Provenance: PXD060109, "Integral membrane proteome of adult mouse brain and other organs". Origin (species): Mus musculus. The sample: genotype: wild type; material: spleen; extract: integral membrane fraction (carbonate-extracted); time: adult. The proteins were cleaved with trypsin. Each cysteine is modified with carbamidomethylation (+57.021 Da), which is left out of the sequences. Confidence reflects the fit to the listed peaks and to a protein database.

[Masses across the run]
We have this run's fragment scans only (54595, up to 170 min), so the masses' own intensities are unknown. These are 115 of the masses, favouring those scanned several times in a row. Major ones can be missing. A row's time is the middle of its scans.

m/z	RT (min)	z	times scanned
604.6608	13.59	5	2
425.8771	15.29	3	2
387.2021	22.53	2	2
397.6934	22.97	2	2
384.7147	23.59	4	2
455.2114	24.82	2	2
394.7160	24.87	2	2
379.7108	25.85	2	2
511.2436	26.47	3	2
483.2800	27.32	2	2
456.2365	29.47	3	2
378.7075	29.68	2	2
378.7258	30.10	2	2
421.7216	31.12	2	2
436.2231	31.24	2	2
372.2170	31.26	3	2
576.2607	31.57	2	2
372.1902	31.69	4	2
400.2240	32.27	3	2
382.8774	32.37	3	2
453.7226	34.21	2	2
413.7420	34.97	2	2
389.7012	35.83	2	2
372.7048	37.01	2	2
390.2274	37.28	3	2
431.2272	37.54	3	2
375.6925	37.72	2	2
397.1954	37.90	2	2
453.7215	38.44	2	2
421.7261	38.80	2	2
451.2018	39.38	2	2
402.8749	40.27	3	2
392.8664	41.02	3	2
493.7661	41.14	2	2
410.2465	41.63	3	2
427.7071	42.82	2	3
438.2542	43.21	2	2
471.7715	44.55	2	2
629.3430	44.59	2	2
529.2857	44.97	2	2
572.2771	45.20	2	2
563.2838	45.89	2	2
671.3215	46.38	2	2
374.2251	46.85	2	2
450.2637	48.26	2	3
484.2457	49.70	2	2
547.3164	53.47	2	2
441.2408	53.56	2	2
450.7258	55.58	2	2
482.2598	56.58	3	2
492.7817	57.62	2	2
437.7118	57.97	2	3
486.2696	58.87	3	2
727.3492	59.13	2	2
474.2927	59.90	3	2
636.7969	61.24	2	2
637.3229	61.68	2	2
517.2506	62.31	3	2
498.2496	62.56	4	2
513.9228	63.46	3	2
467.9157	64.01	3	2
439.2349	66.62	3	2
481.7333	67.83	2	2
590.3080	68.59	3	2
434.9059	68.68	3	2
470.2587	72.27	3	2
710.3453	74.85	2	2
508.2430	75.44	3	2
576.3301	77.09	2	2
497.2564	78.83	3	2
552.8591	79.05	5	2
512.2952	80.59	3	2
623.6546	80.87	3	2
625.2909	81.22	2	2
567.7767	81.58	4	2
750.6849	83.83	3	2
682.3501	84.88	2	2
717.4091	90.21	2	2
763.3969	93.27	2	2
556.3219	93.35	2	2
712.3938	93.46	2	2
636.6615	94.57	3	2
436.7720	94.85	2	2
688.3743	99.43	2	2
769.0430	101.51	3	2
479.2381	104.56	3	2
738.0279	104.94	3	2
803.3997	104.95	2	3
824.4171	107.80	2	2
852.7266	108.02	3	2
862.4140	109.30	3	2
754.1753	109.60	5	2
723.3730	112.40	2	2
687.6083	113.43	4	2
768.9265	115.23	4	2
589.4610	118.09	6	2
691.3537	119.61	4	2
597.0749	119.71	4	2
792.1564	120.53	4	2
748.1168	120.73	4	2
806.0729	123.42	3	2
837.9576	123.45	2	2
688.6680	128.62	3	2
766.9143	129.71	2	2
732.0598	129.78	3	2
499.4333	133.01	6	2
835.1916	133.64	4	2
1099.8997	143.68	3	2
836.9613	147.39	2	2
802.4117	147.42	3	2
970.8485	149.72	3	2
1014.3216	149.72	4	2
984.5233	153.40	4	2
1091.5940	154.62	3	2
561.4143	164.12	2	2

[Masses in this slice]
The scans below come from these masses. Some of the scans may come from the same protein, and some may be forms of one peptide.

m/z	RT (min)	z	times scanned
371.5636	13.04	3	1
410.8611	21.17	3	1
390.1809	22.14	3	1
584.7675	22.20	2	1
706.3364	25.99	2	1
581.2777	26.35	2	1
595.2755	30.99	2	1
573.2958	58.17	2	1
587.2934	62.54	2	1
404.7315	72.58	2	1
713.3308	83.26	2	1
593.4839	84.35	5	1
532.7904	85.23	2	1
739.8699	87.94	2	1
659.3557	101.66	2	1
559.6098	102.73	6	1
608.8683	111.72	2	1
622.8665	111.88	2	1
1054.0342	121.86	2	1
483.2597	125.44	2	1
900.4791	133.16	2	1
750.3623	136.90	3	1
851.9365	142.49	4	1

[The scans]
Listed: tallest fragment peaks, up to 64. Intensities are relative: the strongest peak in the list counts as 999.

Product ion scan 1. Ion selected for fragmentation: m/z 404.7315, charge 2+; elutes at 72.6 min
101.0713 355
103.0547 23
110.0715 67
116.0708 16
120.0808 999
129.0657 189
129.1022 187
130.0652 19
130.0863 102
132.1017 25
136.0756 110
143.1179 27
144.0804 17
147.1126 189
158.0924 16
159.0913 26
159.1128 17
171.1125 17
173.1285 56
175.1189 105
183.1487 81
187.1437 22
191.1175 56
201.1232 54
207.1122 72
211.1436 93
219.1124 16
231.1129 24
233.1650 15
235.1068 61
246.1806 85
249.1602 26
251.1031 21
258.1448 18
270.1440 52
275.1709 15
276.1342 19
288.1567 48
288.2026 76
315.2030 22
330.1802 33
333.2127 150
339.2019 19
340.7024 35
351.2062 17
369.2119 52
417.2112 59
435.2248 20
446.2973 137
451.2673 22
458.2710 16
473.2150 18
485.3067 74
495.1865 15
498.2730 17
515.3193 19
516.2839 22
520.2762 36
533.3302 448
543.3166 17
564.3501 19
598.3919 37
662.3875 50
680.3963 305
Suggested sequence: GAFSLSVK, 99%
Peaks accounted for: a2 = 101.0713 | immonium F = 120.0808 | b2 = 129.0657 | y1-H2O = 129.1022 | y1-NH3 = 130.0863 | y1 = 147.1126 | int SL-CO = 173.1285 | int AF-CO = 191.1175 | int SL = 201.1232 | int FS-CO = 207.1122 | int AF = 219.1124 | int FS = 235.1068 | y2 = 246.1806 | int SLS-H2O = 270.1440 | b3 = 276.1342 | int SLS = 288.1567 | y3-H2O = 315.2030 | y3 = 333.2127 | y6(2+) = 340.7024 | int FSLS = 435.2248 | y4 = 446.2973 | y5-H2O = 515.3193 | y5 = 533.3302 | y6-H2O = 662.3875 | y6 = 680.3963

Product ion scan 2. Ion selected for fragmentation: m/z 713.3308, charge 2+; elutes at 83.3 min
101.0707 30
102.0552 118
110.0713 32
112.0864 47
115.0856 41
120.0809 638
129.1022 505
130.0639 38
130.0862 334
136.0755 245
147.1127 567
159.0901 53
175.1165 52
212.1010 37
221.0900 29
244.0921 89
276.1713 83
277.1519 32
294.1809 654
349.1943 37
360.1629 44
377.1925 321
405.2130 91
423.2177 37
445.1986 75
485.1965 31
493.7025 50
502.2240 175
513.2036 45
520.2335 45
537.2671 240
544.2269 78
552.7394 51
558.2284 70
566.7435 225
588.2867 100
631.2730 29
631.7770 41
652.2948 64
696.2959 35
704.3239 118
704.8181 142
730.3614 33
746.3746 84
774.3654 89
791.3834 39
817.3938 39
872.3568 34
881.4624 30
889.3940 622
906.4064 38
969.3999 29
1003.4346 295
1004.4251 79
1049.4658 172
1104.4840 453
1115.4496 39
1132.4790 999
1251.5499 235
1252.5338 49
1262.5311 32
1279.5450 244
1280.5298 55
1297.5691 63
Suggested sequence: YGRPNWDNEFK, 99%
Peaks accounted for: immonium E = 102.0552 | immonium R-NH3 = 112.0864 | immonium F = 120.0809 | y1-H2O = 129.1022 | y1-NH3 = 130.0862 | immonium Y = 136.0755 | y1 = 147.1127 | immonium W = 159.0901 | int PN = 212.1010 | b2 = 221.0900 | int NE = 244.0921 | y2-H2O = 276.1713 | y2-NH3 = 277.1519 | y2 = 294.1809 | a3 = 349.1943 | b3-NH3 = 360.1629 | b3 = 377.1925 | y3-H2O = 405.2130 | y3 = 423.2177 | b7(2+) = 445.1986 | b8-NH3(2+) = 493.7025 | b8(2+) = 502.2240 | y4-NH3 = 520.2335 | y4 = 537.2671 | b9-NH3(2+) = 558.2284 | b9(2+) = 566.7435 | b5 = 588.2867 | b10-H2O(2+) = 631.2730 | b10-H2O(2+) 13C = 631.7770 | y5 = 652.2948 | precursor-H2O(2+) = 704.3239 | precursor-NH3(2+) = 704.8181 | a6 = 746.3746 | b6 = 774.3654 | b7-NH3 = 872.3568 | b7 = 889.3940 | b8 = 1003.4346 | y8 = 1049.4658 | a9 = 1104.4840 | b9-NH3 = 1115.4496 | b9 = 1132.4790 | a10 = 1251.5499 | b10-NH3 = 1262.5311 | b10 = 1279.5450

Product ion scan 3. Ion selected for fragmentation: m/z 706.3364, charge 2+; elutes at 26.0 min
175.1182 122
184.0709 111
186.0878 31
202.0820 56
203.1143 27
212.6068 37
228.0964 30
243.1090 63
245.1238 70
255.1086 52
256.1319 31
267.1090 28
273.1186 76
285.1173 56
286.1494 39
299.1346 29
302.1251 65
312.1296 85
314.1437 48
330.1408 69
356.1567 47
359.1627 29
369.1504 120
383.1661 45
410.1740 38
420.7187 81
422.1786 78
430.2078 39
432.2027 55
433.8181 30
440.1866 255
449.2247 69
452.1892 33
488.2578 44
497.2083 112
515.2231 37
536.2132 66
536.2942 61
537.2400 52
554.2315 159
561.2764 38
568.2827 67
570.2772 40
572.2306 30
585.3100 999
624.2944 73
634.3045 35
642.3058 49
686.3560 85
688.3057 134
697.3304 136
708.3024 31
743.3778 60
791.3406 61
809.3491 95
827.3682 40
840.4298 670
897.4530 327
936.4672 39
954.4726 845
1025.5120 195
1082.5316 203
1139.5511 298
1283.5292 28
Suggested sequence: GSGAGGAGGPGTPGGAQR, 99%
Peaks accounted for: y1 = 175.1182 | b3-H2O = 184.0709 | int GAG = 186.0878 | b3 = 202.0820 | int GAGG = 243.1090 | a4 = 245.1238 | b4-H2O = 255.1086 | b4 = 273.1186 | y2-NH3 = 286.1494 | b5-H2O = 312.1296 | int GGAQ = 314.1437 | b5 = 330.1408 | b6-H2O = 369.1504 | y9(2+) = 420.7187 | b7-H2O = 440.1866 | y10(2+) = 449.2247 | y5 = 488.2578 | b8-H2O = 497.2083 | b8 = 515.2231 | b9-H2O = 554.2315 | y14-H2O(2+) = 561.2764 | y6-NH3 = 568.2827 | y14(2+) = 570.2772 | y6 = 585.3100 | y16(2+) = 634.3045 | y7 = 686.3560 | precursor-H2O(2+) = 697.3304 | b11-H2O = 708.3024 | y8 = 743.3778 | b12-H2O = 809.3491 | b12 = 827.3682 | y9 = 840.4298 | y10 = 897.4530 | y11-H2O = 936.4672 | y11 = 954.4726 | y12 = 1025.5120 | y13 = 1082.5316 | y14 = 1139.5511

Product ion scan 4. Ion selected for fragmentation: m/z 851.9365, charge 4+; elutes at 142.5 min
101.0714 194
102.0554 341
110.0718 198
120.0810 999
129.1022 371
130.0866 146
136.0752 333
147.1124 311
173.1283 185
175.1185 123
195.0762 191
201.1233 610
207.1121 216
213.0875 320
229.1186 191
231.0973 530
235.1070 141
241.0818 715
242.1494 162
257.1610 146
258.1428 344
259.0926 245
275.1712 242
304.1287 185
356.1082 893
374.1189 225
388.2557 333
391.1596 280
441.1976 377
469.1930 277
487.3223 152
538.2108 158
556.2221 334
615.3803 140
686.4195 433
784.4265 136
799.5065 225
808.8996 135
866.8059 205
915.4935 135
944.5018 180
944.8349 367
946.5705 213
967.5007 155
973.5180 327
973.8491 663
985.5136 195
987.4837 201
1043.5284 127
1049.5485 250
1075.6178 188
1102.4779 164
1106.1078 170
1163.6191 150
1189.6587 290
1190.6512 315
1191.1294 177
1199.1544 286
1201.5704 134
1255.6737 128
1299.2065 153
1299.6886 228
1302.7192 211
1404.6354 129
Suggested sequence: EEDLSSFSIADLKDLSSHQLNEFLAQVLQK, 99%
Peaks accounted for: immonium Q = 101.0714 | a1 = 102.0554 | immonium H = 110.0718 | immonium F = 120.0810 | y1-H2O = 129.1022 | y1-NH3 = 130.0866 | y1 = 147.1124 | int LS-CO = 173.1283 | int LS = 201.1233 | int SF-CO = 207.1121 | int DL = 229.1186 | a2 = 231.0973 | int SF = 235.1070 | b2-H2O = 241.0818 | int QL = 242.1494 | y2-H2O = 257.1610 | y2-NH3 = 258.1428 | b2 = 259.0926 | y2 = 275.1712 | b3-H2O = 356.1082 | b3 = 374.1189 | y3 = 388.2557 | int NEF = 391.1596 | b4-H2O = 469.1930 | y4 = 487.3223 | b5-H2O = 556.2221 | y5 = 615.3803 | y6 = 686.4195 | y13(2+) = 784.4265 | y7 = 799.5065 | y24(3+) = 915.4935 | y25(3+) = 944.5018 | y25(3+) 13C = 944.8349 | y8 = 946.5705 | y26(3+) = 973.5180 | y26(3+) 13C = 973.8491 | y17(2+) = 985.5136 | y9 = 1075.6178 | y19(2+) = 1106.1078 | y20(2+) = 1163.6191 | y10 = 1189.6587 | y21(2+) = 1199.1544 | y22(2+) = 1255.6737 | y23(2+) = 1299.2065 | y11 = 1302.7192

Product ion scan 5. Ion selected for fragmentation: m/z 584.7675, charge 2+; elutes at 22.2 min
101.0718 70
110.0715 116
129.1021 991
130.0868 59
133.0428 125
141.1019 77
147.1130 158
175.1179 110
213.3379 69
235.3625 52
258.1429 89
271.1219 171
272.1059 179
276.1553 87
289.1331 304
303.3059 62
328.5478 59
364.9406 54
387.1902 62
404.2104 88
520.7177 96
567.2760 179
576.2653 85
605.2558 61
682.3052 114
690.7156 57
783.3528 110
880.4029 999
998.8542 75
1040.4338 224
Suggested sequence: KCPTDYQEK, 99%
Peaks accounted for: immonium Q = 101.0718 | y1-H2O = 129.1021 | y1-NH3 = 130.0868 | immonium C(cam) = 133.0428 | y1 = 147.1130 | y2-H2O = 258.1429 | b2-H2O = 271.1219 | b2-NH3 = 272.1059 | y2 = 276.1553 | b2 = 289.1331 | y3-NH3 = 387.1902 | y3 = 404.2104 | y8(2+) = 520.7177 | y4 = 567.2760 | int PTDYQ = 605.2558 | y5 = 682.3052 | y6 = 783.3528 | y7 = 880.4029 | y8 = 1040.4338

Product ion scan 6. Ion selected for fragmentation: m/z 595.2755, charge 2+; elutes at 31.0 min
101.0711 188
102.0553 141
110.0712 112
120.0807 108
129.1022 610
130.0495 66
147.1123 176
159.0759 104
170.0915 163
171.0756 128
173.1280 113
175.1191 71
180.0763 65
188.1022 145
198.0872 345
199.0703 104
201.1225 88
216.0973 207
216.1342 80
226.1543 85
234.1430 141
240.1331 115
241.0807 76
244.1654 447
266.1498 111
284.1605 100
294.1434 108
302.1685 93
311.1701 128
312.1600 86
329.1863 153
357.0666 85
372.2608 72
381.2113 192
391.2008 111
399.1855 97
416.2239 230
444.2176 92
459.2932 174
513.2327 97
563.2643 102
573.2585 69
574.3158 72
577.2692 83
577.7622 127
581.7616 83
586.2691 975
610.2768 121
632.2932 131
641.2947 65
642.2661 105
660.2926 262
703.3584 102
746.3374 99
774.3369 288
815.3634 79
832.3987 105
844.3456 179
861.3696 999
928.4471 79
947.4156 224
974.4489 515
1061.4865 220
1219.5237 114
Suggested sequence: QSISNSES[Formyl]GPR, 60%; else QSISNS[Formyl]ESGPR, 15%
The fragments leave the site open.
Peaks accounted for, assuming the first: a1 = 101.0711 | immonium E = 102.0553 | int SI-CO = 173.1280 | y1 = 175.1191 | a2 = 188.1022 | b2-H2O = 198.0872 | b2-NH3 = 199.0703 | int SI = 201.1225 | b2 = 216.0973 | b3-H2O = 311.1701 | b3-NH3 = 312.1600 | b3 = 329.1863 | b4-NH3 = 399.1855 | y4 = 444.2176 | b5-NH3 = 513.2327 | y5 = 573.2585 | precursor-H2O(2+) = 586.2691 | y6 = 660.2926 | b7 = 746.3374 | y7 = 774.3369 | b8-NH3 = 844.3456 | b8 = 861.3696 | y9 = 974.4489 | y10 = 1061.4865

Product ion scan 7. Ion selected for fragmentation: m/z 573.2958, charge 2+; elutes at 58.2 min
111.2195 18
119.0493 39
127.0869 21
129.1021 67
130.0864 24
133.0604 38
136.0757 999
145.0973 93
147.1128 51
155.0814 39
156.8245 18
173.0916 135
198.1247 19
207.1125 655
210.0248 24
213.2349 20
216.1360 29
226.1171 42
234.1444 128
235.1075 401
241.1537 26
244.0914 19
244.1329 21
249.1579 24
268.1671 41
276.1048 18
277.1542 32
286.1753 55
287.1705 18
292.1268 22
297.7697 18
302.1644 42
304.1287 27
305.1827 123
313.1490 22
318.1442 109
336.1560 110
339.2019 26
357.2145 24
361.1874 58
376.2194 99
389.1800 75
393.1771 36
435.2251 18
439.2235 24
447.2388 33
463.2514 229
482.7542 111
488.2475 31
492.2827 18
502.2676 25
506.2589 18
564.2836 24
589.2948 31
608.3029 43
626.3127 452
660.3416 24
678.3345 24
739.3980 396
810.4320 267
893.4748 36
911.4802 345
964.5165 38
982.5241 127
Suggested sequence: YATALYSAASK, 99%
Peaks accounted for: y1-H2O = 129.1021 | y1-NH3 = 130.0864 | immonium Y = 136.0757 | int AT-CO = 145.0973 | y1 = 147.1128 | int AT-H2O = 155.0814 | int AT = 173.0916 | a2 = 207.1125 | y2-H2O = 216.1360 | y2 = 234.1444 | b2 = 235.1075 | int LY-CO = 249.1579 | int TAL-H2O = 268.1671 | int LY = 277.1542 | int TAL = 286.1753 | y3-H2O = 287.1705 | y3 = 305.1827 | b3-H2O = 318.1442 | b3 = 336.1560 | int ATAL = 357.2145 | y4 = 376.2194 | b4-H2O = 389.1800 | int YSAA = 393.1771 | int ALYS = 435.2251 | y9-H2O(2+) = 447.2388 | y5 = 463.2514 | y10-H2O(2+) = 482.7542 | b5-H2O = 502.2676 | precursor-H2O(2+) = 564.2836 | y6-H2O = 608.3029 | y6 = 626.3127 | y7 = 739.3980 | y8 = 810.4320 | y9-H2O = 893.4748 | y9 = 911.4802 | y10-H2O = 964.5165 | y10 = 982.5241

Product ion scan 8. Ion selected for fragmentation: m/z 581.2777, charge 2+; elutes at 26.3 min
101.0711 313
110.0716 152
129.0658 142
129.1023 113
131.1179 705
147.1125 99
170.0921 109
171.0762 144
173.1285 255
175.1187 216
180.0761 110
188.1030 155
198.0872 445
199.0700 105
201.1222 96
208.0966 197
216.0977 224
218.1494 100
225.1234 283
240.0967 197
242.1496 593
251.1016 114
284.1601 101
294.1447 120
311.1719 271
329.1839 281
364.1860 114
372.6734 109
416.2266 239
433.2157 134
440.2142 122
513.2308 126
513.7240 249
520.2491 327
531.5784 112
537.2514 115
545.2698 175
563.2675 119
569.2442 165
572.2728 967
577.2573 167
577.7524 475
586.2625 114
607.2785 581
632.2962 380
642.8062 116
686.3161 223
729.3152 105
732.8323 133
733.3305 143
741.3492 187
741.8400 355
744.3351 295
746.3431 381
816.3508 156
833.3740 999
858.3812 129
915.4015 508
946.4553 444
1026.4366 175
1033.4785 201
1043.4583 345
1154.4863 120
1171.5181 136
Suggested sequence: QSISNSESGPR, 99%
Peaks accounted for: a1 = 101.0711 | y1 = 175.1187 | a2 = 188.1030 | b2-H2O = 198.0872 | b2-NH3 = 199.0700 | b2 = 216.0977 | b3-H2O = 311.1719 | b3 = 329.1839 | y4 = 416.2266 | b5-NH3 = 513.2308 | y5 = 545.2698 | precursor-H2O(2+) = 572.2728 | y6 = 632.2962 | b7-NH3 = 729.3152 | b7 = 746.3431 | b8-NH3 = 816.3508 | b8 = 833.3740 | y9 = 946.4553 | y10 = 1033.4785

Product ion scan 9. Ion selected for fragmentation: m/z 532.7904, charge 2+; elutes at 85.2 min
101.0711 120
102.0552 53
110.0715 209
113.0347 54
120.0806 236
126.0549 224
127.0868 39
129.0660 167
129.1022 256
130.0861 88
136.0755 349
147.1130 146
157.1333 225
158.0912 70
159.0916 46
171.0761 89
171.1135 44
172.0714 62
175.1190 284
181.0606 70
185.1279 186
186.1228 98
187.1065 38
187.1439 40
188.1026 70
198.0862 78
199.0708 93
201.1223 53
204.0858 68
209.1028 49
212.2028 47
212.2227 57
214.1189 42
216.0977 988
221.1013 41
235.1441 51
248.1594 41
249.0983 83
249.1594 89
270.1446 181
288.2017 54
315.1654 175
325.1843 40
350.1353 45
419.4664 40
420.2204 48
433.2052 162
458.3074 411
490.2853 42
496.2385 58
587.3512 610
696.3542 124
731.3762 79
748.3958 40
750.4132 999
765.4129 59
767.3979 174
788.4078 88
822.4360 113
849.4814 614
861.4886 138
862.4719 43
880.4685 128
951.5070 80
Suggested sequence: TNVYEGLLR, 99%
Peaks accounted for: immonium E = 102.0552 | immonium Y = 136.0755 | y1-NH3 = 158.0912 | int GL = 171.1135 | y1 = 175.1190 | int NV-CO = 186.1228 | a2 = 188.1026 | b2-H2O = 198.0862 | b2-NH3 = 199.0708 | int NV = 214.1189 | b2 = 216.0977 | y2 = 288.2017 | b3 = 315.1654 | int YEG = 350.1353 | y4 = 458.3074 | y5 = 587.3512 | y6 = 750.4132 | y7 = 849.4814

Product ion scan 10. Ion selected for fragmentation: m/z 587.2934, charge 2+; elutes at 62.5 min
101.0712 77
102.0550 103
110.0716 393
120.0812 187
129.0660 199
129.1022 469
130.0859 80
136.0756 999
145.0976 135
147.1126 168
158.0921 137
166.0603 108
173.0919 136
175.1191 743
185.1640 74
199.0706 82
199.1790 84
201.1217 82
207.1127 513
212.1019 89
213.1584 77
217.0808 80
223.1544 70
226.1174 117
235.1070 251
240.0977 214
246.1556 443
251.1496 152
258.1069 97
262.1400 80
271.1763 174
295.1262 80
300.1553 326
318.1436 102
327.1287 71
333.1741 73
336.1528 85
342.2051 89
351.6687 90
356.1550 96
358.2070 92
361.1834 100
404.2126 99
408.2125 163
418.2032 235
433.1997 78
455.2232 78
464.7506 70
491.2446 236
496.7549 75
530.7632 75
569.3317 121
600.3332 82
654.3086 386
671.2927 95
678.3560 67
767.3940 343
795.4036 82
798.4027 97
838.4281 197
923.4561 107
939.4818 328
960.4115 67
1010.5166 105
Against scan 7, the neutral mass is about 28.00 Da heavier. Shared peaks include that scan's b2, b3 and y1. Moved by the same mass: that scan's y2 to 262.1400, y3 to 333.1741, y4 to 404.2126, y5 to 491.2446, y6 to 654.3086.
Suggested sequence: YATALYSAAS[Formyl]K, 90%
Peaks accounted for: y1-H2O = 129.1022 | y1-NH3 = 130.0859 | immonium Y = 136.0756 | y1 = 147.1126 | a2 = 207.1127 | b2 = 235.1070 | int AAS[Formyl]-H2O = 240.0977 | int AAS[Formyl] = 258.1069 | y2 = 262.1400 | b3-H2O = 318.1436 | y3 = 333.1741 | b3 = 336.1528 | y4 = 404.2126 | y5 = 491.2446 | y10-H2O(2+) = 496.7549 | y6 = 654.3086 | y7 = 767.3940 | y8 = 838.4281 | y9 = 939.4818 | y10 = 1010.5166

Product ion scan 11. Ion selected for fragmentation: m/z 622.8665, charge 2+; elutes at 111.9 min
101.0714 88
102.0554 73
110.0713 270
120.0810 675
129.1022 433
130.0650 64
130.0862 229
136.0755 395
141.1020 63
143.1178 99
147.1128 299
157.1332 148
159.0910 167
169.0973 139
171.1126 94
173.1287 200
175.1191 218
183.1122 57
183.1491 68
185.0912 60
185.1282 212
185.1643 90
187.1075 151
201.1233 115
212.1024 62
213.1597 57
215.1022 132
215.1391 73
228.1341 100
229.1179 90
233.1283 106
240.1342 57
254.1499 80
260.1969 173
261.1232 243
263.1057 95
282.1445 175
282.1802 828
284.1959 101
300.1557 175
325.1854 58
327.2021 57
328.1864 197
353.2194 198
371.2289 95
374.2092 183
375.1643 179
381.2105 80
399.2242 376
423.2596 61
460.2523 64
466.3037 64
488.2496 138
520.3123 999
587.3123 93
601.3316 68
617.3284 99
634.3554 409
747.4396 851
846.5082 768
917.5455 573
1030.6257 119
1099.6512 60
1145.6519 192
Suggested sequence: [Formyl]-VSLAVLNPYIK, 65%; else VS[Formyl]LAVLNPYIK, 25%
The fragments leave the site open.
Peaks accounted for, assuming the first: y1-H2O = 129.1022 | y1-NH3 = 130.0862 | immonium Y = 136.0755 | int AV-CO = 143.1178 | y1 = 147.1128 | int LA-CO = 157.1332 | int AV = 171.1126 | int SL-CO = 173.1287 | int SL-H2O = 183.1122 | int LA = 185.1282 | int VL-CO = 185.1643 | a2 = 187.1075 | int SL = 201.1233 | int NP = 212.1024 | int VL = 213.1597 | b2 = 215.1022 | int LN = 228.1341 | int PY-CO = 233.1283 | y2 = 260.1969 | int PY = 261.1232 | int LAV = 284.1959 | int LNP = 325.1854 | int VLN = 327.2021 | b3 = 328.1864 | a4 = 371.2289 | int PYI = 374.2092 | int NPY = 375.1643 | b4-H2O = 381.2105 | b4 = 399.2242 | y3 = 423.2596 | int LNPY = 488.2496 | y4 = 520.3123 | y5-NH3 = 617.3284 | y5 = 634.3554 | y6 = 747.4396 | y7 = 846.5082 | y8 = 917.5455 | y9 = 1030.6257 | y10-H2O = 1099.6512

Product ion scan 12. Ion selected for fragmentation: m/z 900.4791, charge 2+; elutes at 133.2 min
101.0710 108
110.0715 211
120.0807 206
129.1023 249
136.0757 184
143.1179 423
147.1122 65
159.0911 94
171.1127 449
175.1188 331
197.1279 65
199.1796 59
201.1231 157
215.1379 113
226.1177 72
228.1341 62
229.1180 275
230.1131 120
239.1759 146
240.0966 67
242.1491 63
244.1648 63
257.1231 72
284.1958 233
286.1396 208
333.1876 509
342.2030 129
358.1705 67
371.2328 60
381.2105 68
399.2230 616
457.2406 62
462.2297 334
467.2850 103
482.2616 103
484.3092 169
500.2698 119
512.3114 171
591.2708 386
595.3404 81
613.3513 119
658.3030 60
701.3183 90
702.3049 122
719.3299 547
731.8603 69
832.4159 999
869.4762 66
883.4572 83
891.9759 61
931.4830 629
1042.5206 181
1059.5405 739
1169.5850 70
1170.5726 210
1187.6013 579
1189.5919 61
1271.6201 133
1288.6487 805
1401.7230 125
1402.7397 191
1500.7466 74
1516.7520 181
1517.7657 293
Suggested sequence: GLLDLTQQVLQEEGTR, 99%
Peaks accounted for: immonium Q = 101.0710 | a2 = 143.1179 | b2 = 171.1127 | y1 = 175.1188 | int LT-H2O = 197.1279 | int LD-CO = 201.1231 | int LT = 215.1379 | int QV = 228.1341 | int LD = 229.1180 | int TQ = 230.1131 | int LQ = 242.1491 | int QQ = 257.1231 | b3 = 284.1958 | y3 = 333.1876 | int LLD = 342.2030 | int TQQ = 358.1705 | b4-H2O = 381.2105 | b4 = 399.2230 | y8-H2O(2+) = 457.2406 | y4 = 462.2297 | a5 = 484.3092 | b5 = 512.3114 | y5 = 591.2708 | b6-H2O = 595.3404 | b6 = 613.3513 | y6-H2O = 701.3183 | y6-NH3 = 702.3049 | y6 = 719.3299 | y7 = 832.4159 | b8 = 869.4762 | y8 = 931.4830 | y9-NH3 = 1042.5206 | y9 = 1059.5405 | y10-H2O = 1169.5850 | y10-NH3 = 1170.5726 | y10 = 1187.6013 | y11-NH3 = 1271.6201 | y11 = 1288.6487 | y12 = 1401.7230 | y13 = 1516.7520 | y13 13C = 1517.7657

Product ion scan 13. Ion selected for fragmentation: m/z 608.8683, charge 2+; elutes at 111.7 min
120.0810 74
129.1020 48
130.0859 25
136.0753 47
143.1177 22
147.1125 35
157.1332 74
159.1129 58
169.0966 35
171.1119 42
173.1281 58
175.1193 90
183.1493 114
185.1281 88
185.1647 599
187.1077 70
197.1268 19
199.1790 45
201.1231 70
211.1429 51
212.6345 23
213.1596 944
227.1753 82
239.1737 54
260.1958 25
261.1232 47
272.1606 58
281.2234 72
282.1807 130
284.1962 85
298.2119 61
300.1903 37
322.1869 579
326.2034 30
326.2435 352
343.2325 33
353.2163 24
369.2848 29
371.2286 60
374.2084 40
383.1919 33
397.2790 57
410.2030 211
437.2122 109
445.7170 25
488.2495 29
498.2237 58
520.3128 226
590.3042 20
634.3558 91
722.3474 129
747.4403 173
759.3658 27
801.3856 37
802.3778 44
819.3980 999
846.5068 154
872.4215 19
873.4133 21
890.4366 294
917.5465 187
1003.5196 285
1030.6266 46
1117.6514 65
Suggested sequence: VSLAVLNPYIK, 99%
Peaks accounted for: y1-H2O = 129.1020 | y1-NH3 = 130.0859 | immonium Y = 136.0753 | y1 = 147.1125 | a2 = 159.1129 | b2-H2O = 169.0966 | b2 = 187.1077 | y2 = 260.1958 | b3-H2O = 282.1807 | b3 = 300.1903 | a4 = 343.2325 | b4-H2O = 353.2163 | b4 = 371.2286 | y4 = 520.3128 | y5 = 634.3558 | y6 = 747.4403 | y7 = 846.5068 | y8 = 917.5465 | y9 = 1030.6266 | y10 = 1117.6514
Another precursor seems to contribute: VLLAPLGDDFR, charge 2, m/z 608.34; its peaks: y1 = 175.1193 | b2 = 213.1596 | y2 = 322.1869 | b3 = 326.2435 | b4 = 397.2790 | y3 = 437.2122 | y6 = 722.3474 | y7 = 819.3980 | y8 = 890.4366 | y9 = 1003.5196

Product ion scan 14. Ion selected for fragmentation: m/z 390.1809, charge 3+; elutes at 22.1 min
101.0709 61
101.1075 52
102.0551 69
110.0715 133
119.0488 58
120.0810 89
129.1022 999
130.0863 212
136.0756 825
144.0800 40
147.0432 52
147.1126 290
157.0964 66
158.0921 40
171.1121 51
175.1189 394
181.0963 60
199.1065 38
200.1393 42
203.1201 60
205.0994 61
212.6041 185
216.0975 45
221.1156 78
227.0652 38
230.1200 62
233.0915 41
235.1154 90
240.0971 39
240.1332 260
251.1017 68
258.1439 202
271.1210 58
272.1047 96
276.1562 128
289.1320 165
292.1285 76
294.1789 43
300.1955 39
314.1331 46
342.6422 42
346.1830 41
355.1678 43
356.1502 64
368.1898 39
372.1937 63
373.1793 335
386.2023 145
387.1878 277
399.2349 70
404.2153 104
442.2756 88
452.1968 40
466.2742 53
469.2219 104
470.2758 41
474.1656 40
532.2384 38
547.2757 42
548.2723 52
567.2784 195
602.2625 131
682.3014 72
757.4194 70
The same neutral mass as scan 5, at another charge and at about the same time. The peaks in common include scan 5's b2, y1, y2, y3, y4 and y5.
Suggested sequence: KCPTDYQEK, 99%
Peaks accounted for: immonium Q = 101.0709 | a1 = 101.1075 | immonium E = 102.0551 | y1-H2O = 129.1022 | y1-NH3 = 130.0863 | immonium Y = 136.0756 | y1 = 147.1126 | int PT-CO = 171.1121 | int PT-H2O = 181.0963 | int PT = 199.1065 | b4-H2O(2+) = 235.1154 | y2-H2O = 258.1439 | b2-H2O = 271.1210 | b2-NH3 = 272.1047 | y2 = 276.1562 | b2 = 289.1320 | int YQ = 292.1285 | int PTD = 314.1331 | y3-H2O = 386.2023 | y3-NH3 = 387.1878 | y3 = 404.2153 | b4-H2O = 469.2219 | int CPTD = 474.1656 | y4 = 567.2784 | b5 = 602.2625 | y5 = 682.3014

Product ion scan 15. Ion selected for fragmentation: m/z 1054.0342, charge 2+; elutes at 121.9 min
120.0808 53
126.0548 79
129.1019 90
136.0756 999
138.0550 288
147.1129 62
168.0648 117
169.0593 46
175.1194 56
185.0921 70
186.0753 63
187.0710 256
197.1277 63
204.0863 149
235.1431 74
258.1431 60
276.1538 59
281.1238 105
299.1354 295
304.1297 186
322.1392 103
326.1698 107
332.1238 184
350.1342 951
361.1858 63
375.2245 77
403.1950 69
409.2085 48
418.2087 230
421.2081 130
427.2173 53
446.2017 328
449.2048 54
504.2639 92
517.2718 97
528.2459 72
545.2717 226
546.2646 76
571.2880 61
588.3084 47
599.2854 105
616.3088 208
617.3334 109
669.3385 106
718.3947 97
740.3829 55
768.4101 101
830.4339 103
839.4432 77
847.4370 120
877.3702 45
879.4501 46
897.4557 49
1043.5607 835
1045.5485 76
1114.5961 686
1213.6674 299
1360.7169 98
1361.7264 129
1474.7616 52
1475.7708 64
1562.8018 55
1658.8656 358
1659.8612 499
Suggested sequence: EGYVPSNFVAPVETLEVEK, 99%
Peaks accounted for: immonium F = 120.0808 | y1-H2O = 129.1019 | immonium Y = 136.0756 | y1 = 147.1129 | b2-H2O = 169.0593 | int PS = 185.0921 | b2 = 187.0710 | int VP = 197.1277 | y2-H2O = 258.1431 | y2 = 276.1538 | int PSN-H2O = 281.1238 | int PSN = 299.1354 | a3 = 322.1392 | int PVE = 326.1698 | b3-H2O = 332.1238 | b3 = 350.1342 | int NFV = 361.1858 | y3 = 375.2245 | a4 = 421.2081 | int PVET = 427.2173 | int PSNF = 446.2017 | b4 = 449.2048 | y4 = 504.2639 | b5-H2O = 528.2459 | int PSNFV = 545.2717 | b5 = 546.2646 | int PSNFVA = 616.3088 | y6 = 718.3947 | y7 = 847.4370 | b8-NH3 = 877.3702 | y9 = 1043.5607 | y10 = 1114.5961 | y11 = 1213.6674 | y12 = 1360.7169 | y12 13C = 1361.7264 | y13 = 1474.7616 | y13 13C = 1475.7708 | y15 = 1658.8656 | y15 13C = 1659.8612

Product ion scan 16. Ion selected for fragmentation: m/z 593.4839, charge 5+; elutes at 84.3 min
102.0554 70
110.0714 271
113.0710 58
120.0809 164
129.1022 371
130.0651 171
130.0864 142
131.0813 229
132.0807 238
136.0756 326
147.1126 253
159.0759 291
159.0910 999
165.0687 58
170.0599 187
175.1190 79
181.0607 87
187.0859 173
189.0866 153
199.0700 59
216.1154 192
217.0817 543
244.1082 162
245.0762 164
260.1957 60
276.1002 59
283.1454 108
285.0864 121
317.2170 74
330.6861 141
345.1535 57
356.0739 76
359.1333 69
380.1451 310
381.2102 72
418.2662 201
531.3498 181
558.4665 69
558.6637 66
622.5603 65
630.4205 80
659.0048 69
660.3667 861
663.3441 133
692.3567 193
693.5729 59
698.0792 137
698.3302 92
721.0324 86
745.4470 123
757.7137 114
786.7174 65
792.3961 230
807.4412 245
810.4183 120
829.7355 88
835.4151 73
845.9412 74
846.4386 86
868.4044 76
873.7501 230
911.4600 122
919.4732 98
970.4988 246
Suggested sequence: TGWDESQANHFAVHHDEEKDVITGLK, 99%
Peaks accounted for: immonium E = 102.0554 | immonium H = 110.0714 | immonium F = 120.0809 | y1-H2O = 129.1022 | y1-NH3 = 130.0864 | a2 = 131.0813 | y1 = 147.1126 | b2 = 159.0759 | immonium W = 159.0910 | y2 = 260.1957 | y3 = 317.2170 | b3 = 345.1535 | int GWD = 359.1333 | y4 = 418.2662 | y5 = 531.3498 | y6 = 630.4205 | y17(3+) = 659.0048 | y12(2+) = 692.3567 | y7 = 745.4470 | y21(3+) = 792.3961 | y14(2+) = 810.4183 | y22(3+) = 835.4151 | y15(2+) = 845.9412 | y15(2+) 13C = 846.4386 | y23(3+) = 873.7501 | y16(2+) = 919.4732

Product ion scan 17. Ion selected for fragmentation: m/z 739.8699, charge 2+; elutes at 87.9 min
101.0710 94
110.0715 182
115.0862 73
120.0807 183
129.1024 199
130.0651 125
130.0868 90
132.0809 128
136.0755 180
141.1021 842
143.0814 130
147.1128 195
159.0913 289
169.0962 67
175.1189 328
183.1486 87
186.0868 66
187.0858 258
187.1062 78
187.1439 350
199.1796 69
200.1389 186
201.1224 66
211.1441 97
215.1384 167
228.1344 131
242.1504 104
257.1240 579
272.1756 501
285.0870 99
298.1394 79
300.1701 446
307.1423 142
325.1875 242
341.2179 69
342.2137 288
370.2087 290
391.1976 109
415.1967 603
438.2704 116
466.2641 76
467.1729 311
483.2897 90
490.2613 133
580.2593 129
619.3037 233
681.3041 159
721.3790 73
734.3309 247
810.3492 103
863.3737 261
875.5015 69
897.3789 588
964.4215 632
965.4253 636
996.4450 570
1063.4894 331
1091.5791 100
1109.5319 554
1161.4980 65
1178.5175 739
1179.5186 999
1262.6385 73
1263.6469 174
Suggested sequence: AANILVSETLCCK, 99%
Peaks accounted for: a2 = 115.0862 | y1-H2O = 129.1024 | y1-NH3 = 130.0868 | b2 = 143.0814 | y1 = 147.1128 | b3 = 257.1240 | y2 = 307.1423 | int NIL = 341.2179 | a4 = 342.2137 | b4 = 370.2087 | b5-NH3 = 466.2641 | y3 = 467.1729 | b5 = 483.2897 | y4 = 580.2593 | y5 = 681.3041 | y6 = 810.3492 | y7 = 897.3789 | y8 = 996.4450 | y9 = 1109.5319
Another precursor seems to contribute: LWDVTEDEVSER, charge 2, m/z 739.34; its peaks: y1 = 175.1189 | b2 = 300.1701 | b3 = 415.1967 | y4 = 490.2613 | y5 = 619.3037 | y6 = 734.3309 | y7 = 863.3737 | y8 = 964.4215 | y9 = 1063.4894 | y10 = 1178.5175

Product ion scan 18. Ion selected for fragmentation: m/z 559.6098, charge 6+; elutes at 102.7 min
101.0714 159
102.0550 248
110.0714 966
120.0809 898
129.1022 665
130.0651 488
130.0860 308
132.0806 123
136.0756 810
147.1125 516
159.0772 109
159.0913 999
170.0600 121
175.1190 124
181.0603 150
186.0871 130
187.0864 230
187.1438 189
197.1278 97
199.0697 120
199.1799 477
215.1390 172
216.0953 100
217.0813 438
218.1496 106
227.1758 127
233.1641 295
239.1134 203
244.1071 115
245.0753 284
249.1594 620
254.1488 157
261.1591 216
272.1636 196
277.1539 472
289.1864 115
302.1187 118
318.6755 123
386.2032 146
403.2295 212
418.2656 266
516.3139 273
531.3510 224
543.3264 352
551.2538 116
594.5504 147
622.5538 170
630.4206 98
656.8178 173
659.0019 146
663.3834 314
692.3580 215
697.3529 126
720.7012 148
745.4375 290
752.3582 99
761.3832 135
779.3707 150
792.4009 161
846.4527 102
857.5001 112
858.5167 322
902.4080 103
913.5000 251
Against scan 16, this peptide measures about 389.23 Da heavier. Recurring here: scan 16's y1, y4, y5, y6, y7, y12(2+), y17(3+) and y21(3+).
Suggested sequence: IYLTGWDESQANHFAVHHDEEKDVITGLK, 90%
Peaks accounted for: immonium Q = 101.0714 | immonium E = 102.0550 | immonium H = 110.0714 | immonium F = 120.0809 | y1-H2O = 129.1022 | y1-NH3 = 130.0860 | immonium Y = 136.0756 | y1 = 147.1125 | int TG = 159.0772 | immonium W = 159.0913 | int AN = 186.0871 | int LT-CO = 187.1438 | int LT-H2O = 197.1278 | int ES-H2O = 199.0697 | int LT = 215.1390 | int SQ = 216.0953 | int ES = 217.0813 | int GW = 244.1071 | int DE = 245.0753 | a2 = 249.1594 | b2 = 277.1539 | y4 = 418.2656 | y5 = 531.3510 | y6 = 630.4206 | y17(3+) = 659.0019 | y12(2+) = 692.3580 | y19(3+) = 720.7012 | y7 = 745.4375 | y21(3+) = 792.4009

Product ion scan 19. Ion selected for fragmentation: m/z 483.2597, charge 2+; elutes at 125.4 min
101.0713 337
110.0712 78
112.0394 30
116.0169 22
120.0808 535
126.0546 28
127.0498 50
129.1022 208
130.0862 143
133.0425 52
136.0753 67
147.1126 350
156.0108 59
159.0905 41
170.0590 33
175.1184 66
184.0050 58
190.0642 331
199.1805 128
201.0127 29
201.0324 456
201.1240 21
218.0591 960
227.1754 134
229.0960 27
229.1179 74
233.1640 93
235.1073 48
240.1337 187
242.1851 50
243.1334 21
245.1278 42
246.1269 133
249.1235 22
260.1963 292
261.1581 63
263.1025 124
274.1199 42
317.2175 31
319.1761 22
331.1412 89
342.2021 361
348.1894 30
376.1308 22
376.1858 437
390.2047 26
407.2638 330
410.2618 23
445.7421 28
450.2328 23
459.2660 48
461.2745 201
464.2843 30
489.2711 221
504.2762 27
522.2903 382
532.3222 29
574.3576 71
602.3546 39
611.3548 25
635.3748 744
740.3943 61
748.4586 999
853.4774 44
Suggested sequence: GCLLDFLK, 99%
Peaks accounted for: immonium F = 120.0808 | y1-H2O = 129.1022 | y1-NH3 = 130.0862 | immonium C(cam) = 133.0425 | y1 = 147.1126 | a2 = 190.0642 | int LD-CO = 201.1240 | b2 = 218.0591 | int LD = 229.1179 | int FL-CO = 233.1640 | int DF-CO = 235.1073 | y2-H2O = 242.1851 | int CL-CO = 246.1269 | y2 = 260.1963 | int FL = 261.1581 | int DF = 263.1025 | int CL = 274.1199 | b3 = 331.1412 | int LLD = 342.2021 | int LDF = 376.1858 | y3 = 407.2638 | y7-H2O(2+) = 445.7421 | int LLDF = 489.2711 | y4-H2O = 504.2762 | y4 = 522.2903 | y5 = 635.3748 | y6 = 748.4586
Another precursor seems to contribute: ILEFFGLK, charge 2, m/z 483.79; its peaks: b2 = 227.1754 | y3 = 317.2175 | y4 = 464.2843 | y5 = 611.3548 | y6 = 740.3943 | y7 = 853.4774

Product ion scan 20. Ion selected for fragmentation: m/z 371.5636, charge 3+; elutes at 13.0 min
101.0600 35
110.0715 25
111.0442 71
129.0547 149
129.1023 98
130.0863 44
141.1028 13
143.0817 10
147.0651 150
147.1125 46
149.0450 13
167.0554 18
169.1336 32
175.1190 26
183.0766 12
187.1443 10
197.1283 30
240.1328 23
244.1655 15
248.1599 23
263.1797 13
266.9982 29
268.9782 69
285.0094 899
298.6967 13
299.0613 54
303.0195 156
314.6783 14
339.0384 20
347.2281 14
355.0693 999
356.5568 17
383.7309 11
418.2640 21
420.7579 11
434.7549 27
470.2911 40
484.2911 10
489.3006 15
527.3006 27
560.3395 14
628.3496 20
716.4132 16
Suggested sequence: KKTHSLATVK, 90%
Peaks accounted for: immonium H = 110.0715 | b2(2+) = 129.1023 | y1-NH3 = 130.0863 | y1 = 147.1125 | y3 = 347.2281 | b7(2+) = 383.7309 | y4 = 418.2640

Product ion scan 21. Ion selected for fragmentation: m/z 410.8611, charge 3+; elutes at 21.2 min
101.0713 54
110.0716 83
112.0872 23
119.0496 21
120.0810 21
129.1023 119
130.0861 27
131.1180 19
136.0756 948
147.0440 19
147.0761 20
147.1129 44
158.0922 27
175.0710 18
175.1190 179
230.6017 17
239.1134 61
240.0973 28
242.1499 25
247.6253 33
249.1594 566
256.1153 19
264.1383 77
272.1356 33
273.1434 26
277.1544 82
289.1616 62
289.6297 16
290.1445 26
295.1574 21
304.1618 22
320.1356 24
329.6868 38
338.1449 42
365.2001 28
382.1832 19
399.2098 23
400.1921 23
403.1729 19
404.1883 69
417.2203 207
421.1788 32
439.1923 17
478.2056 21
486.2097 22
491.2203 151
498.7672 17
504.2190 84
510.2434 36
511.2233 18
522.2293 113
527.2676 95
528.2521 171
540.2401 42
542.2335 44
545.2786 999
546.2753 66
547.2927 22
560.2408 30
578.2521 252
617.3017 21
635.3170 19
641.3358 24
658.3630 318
Suggested sequence: EAHTTISSNDR, 99%
Peaks accounted for: immonium H = 110.0716 | immonium R-NH3 = 112.0872 | y1-NH3 = 158.0922 | y1 = 175.1190 | y2-H2O = 272.1356 | y5(2+) = 289.6297 | y2 = 290.1445 | b3-H2O = 320.1356 | b3 = 338.1449 | y3 = 404.1883 | b4-H2O = 421.1788 | b4 = 439.1923 | y4 = 491.2203 | b5-H2O = 522.2293 | b5 = 540.2401 | y5-H2O = 560.2408 | y5 = 578.2521 | b6-H2O = 635.3170

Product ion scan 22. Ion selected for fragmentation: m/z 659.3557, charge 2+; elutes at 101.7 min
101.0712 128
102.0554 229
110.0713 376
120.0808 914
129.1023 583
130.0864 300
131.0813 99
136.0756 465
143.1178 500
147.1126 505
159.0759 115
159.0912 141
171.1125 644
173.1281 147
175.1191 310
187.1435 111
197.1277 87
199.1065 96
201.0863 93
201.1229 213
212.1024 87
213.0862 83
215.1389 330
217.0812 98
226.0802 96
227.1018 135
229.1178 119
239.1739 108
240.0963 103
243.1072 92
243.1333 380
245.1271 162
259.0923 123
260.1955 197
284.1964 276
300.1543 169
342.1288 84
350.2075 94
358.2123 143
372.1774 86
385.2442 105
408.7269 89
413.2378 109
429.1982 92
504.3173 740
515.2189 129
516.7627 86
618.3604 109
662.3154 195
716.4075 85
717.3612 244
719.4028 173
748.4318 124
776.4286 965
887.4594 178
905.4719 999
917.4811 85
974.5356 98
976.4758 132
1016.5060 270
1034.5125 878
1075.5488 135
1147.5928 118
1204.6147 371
Suggested sequence: LGLEEGTNPFIK, 99%
Peaks accounted for: immonium E = 102.0554 | immonium F = 120.0808 | y1-H2O = 129.1023 | y1-NH3 = 130.0864 | int GT-CO = 131.0813 | a2 = 143.1178 | y1 = 147.1126 | int GT = 159.0759 | b2 = 171.1125 | int NP = 212.1024 | int LE-CO = 215.1389 | int LE = 243.1333 | int PF = 245.1271 | int EE = 259.0923 | y2 = 260.1955 | b3 = 284.1964 | int GLE = 300.1543 | int PFI = 358.2123 | int LEE = 372.1774 | a4 = 385.2442 | b4 = 413.2378 | int GLEE = 429.1982 | y4 = 504.3173 | y5 = 618.3604 | y6 = 719.4028 | y7 = 776.4286 | y8-H2O = 887.4594 | y8 = 905.4719 | y9-H2O = 1016.5060 | y9 = 1034.5125 | y10 = 1147.5928 | y11 = 1204.6147

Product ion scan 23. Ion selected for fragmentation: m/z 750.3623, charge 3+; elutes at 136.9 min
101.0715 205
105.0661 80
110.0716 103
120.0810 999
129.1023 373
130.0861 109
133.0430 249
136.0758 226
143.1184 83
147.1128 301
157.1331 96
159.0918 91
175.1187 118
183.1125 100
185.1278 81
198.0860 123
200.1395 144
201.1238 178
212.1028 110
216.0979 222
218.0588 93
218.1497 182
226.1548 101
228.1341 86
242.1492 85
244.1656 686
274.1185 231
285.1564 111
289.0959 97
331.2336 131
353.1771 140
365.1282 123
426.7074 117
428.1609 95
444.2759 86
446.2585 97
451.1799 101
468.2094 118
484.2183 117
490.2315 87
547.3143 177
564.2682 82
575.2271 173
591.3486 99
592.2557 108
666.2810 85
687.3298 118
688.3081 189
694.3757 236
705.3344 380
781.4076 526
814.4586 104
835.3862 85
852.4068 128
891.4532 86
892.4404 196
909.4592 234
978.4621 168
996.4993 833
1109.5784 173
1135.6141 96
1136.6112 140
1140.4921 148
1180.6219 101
Suggested sequence: QVGCFLFGCAISQSFTDIAK, 99%
Peaks accounted for: a1 = 101.0715 | immonium F = 120.0810 | y1-H2O = 129.1023 | y1-NH3 = 130.0861 | immonium C(cam) = 133.0430 | y1 = 147.1128 | int AI-CO = 157.1331 | int AI = 185.1278 | int SQ-H2O = 198.0860 | a2 = 200.1395 | y2-NH3 = 201.1238 | int SQ = 216.0979 | int GC = 218.0588 | y2 = 218.1497 | b2 = 228.1341 | b3 = 285.1564 | int GCA = 289.0959 | y3 = 331.2336 | int GCF = 365.1282 | b4-NH3 = 428.1609 | y4 = 446.2585 | int SFTD = 451.1799 | y5 = 547.3143 | b5-NH3 = 575.2271 | b5 = 592.2557 | b6-H2O = 687.3298 | b6-NH3 = 688.3081 | y6 = 694.3757 | b6 = 705.3344 | y7 = 781.4076 | b7-NH3 = 835.3862 | b7 = 852.4068 | y8-H2O = 891.4532 | y8-NH3 = 892.4404 | y8 = 909.4592 | y9 = 996.4993 | y10 = 1109.5784 | b10 = 1140.4921 | y11 = 1180.6219

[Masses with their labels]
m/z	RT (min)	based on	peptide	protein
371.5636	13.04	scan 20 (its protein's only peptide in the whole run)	KKTHSLATVK	Hkdc1 (rests on one peptide)
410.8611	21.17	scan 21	EAHTTISSNDR	Erap1
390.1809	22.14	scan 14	KCPTDYQEK	Lmbrd2
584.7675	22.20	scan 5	KCPTDYQEK	Lmbrd2
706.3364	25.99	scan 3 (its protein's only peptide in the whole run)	GSGAGGAGGPGTPGGAQR	Rasip1 (rests on one peptide)
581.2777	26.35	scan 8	QSISNSESGPR	Cybb
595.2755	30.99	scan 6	QSISNSES[Formyl]GPR (uncertain)	Cybb, if the peptide is right
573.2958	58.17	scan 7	YATALYSAASK	Atp5po
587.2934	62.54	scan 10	YATALYSAAS[Formyl]K	Atp5po
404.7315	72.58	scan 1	GAFSLSVK	Blk
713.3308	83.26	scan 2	YGRPNWDNEFK	Cybb
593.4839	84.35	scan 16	TGWDESQANHFAVHHDEEKDVITGLK	Cybb
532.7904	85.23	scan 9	TNVYEGLLR	Tyk2
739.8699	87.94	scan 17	AANILVSETLCCK	Blk
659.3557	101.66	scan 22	LGLEEGTNPFIK	Tyk2
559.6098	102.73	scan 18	IYLTGWDESQANHFAVHHDEEKDVITGLK	Cybb
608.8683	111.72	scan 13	VSLAVLNPYIK	Atp5po
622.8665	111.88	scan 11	[Formyl]-VSLAVLNPYIK (site uncertain)	Atp5po
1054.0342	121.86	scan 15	EGYVPSNFVAPVETLEVEK	Blk
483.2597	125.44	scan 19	GCLLDFLK	Blk
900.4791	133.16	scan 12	GLLDLTQQVLQEEGTR	Slc25a19
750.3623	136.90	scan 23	QVGCFLFGCAISQSFTDIAK	Plpp3
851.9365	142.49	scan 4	EEDLSSFSIADLKDLSSHQLNEFLAQVLQK	Lta4h

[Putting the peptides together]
- Scans 1, 15, 17 and 19: 4 peptides of Tyrosine-protein kinase Blk (Blk, P16277). These scans cover residues 99-117, 152-159, 312-319 and 357-369 of its 499 residues.
- Scans 2, 8, 16 and 18: 4 peptides of NADPH oxidase 2 (Cybb, Q61093). These scans cover residues 478-506, 511-521 and 549-559 of its 570 residues. Scan 6 may belong here too.
- Scans 7, 10, 11 and 13: 2 peptides of ATP synthase peripheral stalk subunit OSCP, mitochondrial (Atp5po, Q9DB20). These scans cover residues 41-51 and 74-84 of its 213 residues.
- Scans 9 and 22: 2 peptides of Non-receptor tyrosine-protein kinase TYK2 (Tyk2, Q9R117). These scans cover residues 601-609 and 742-753 of its 1184 residues.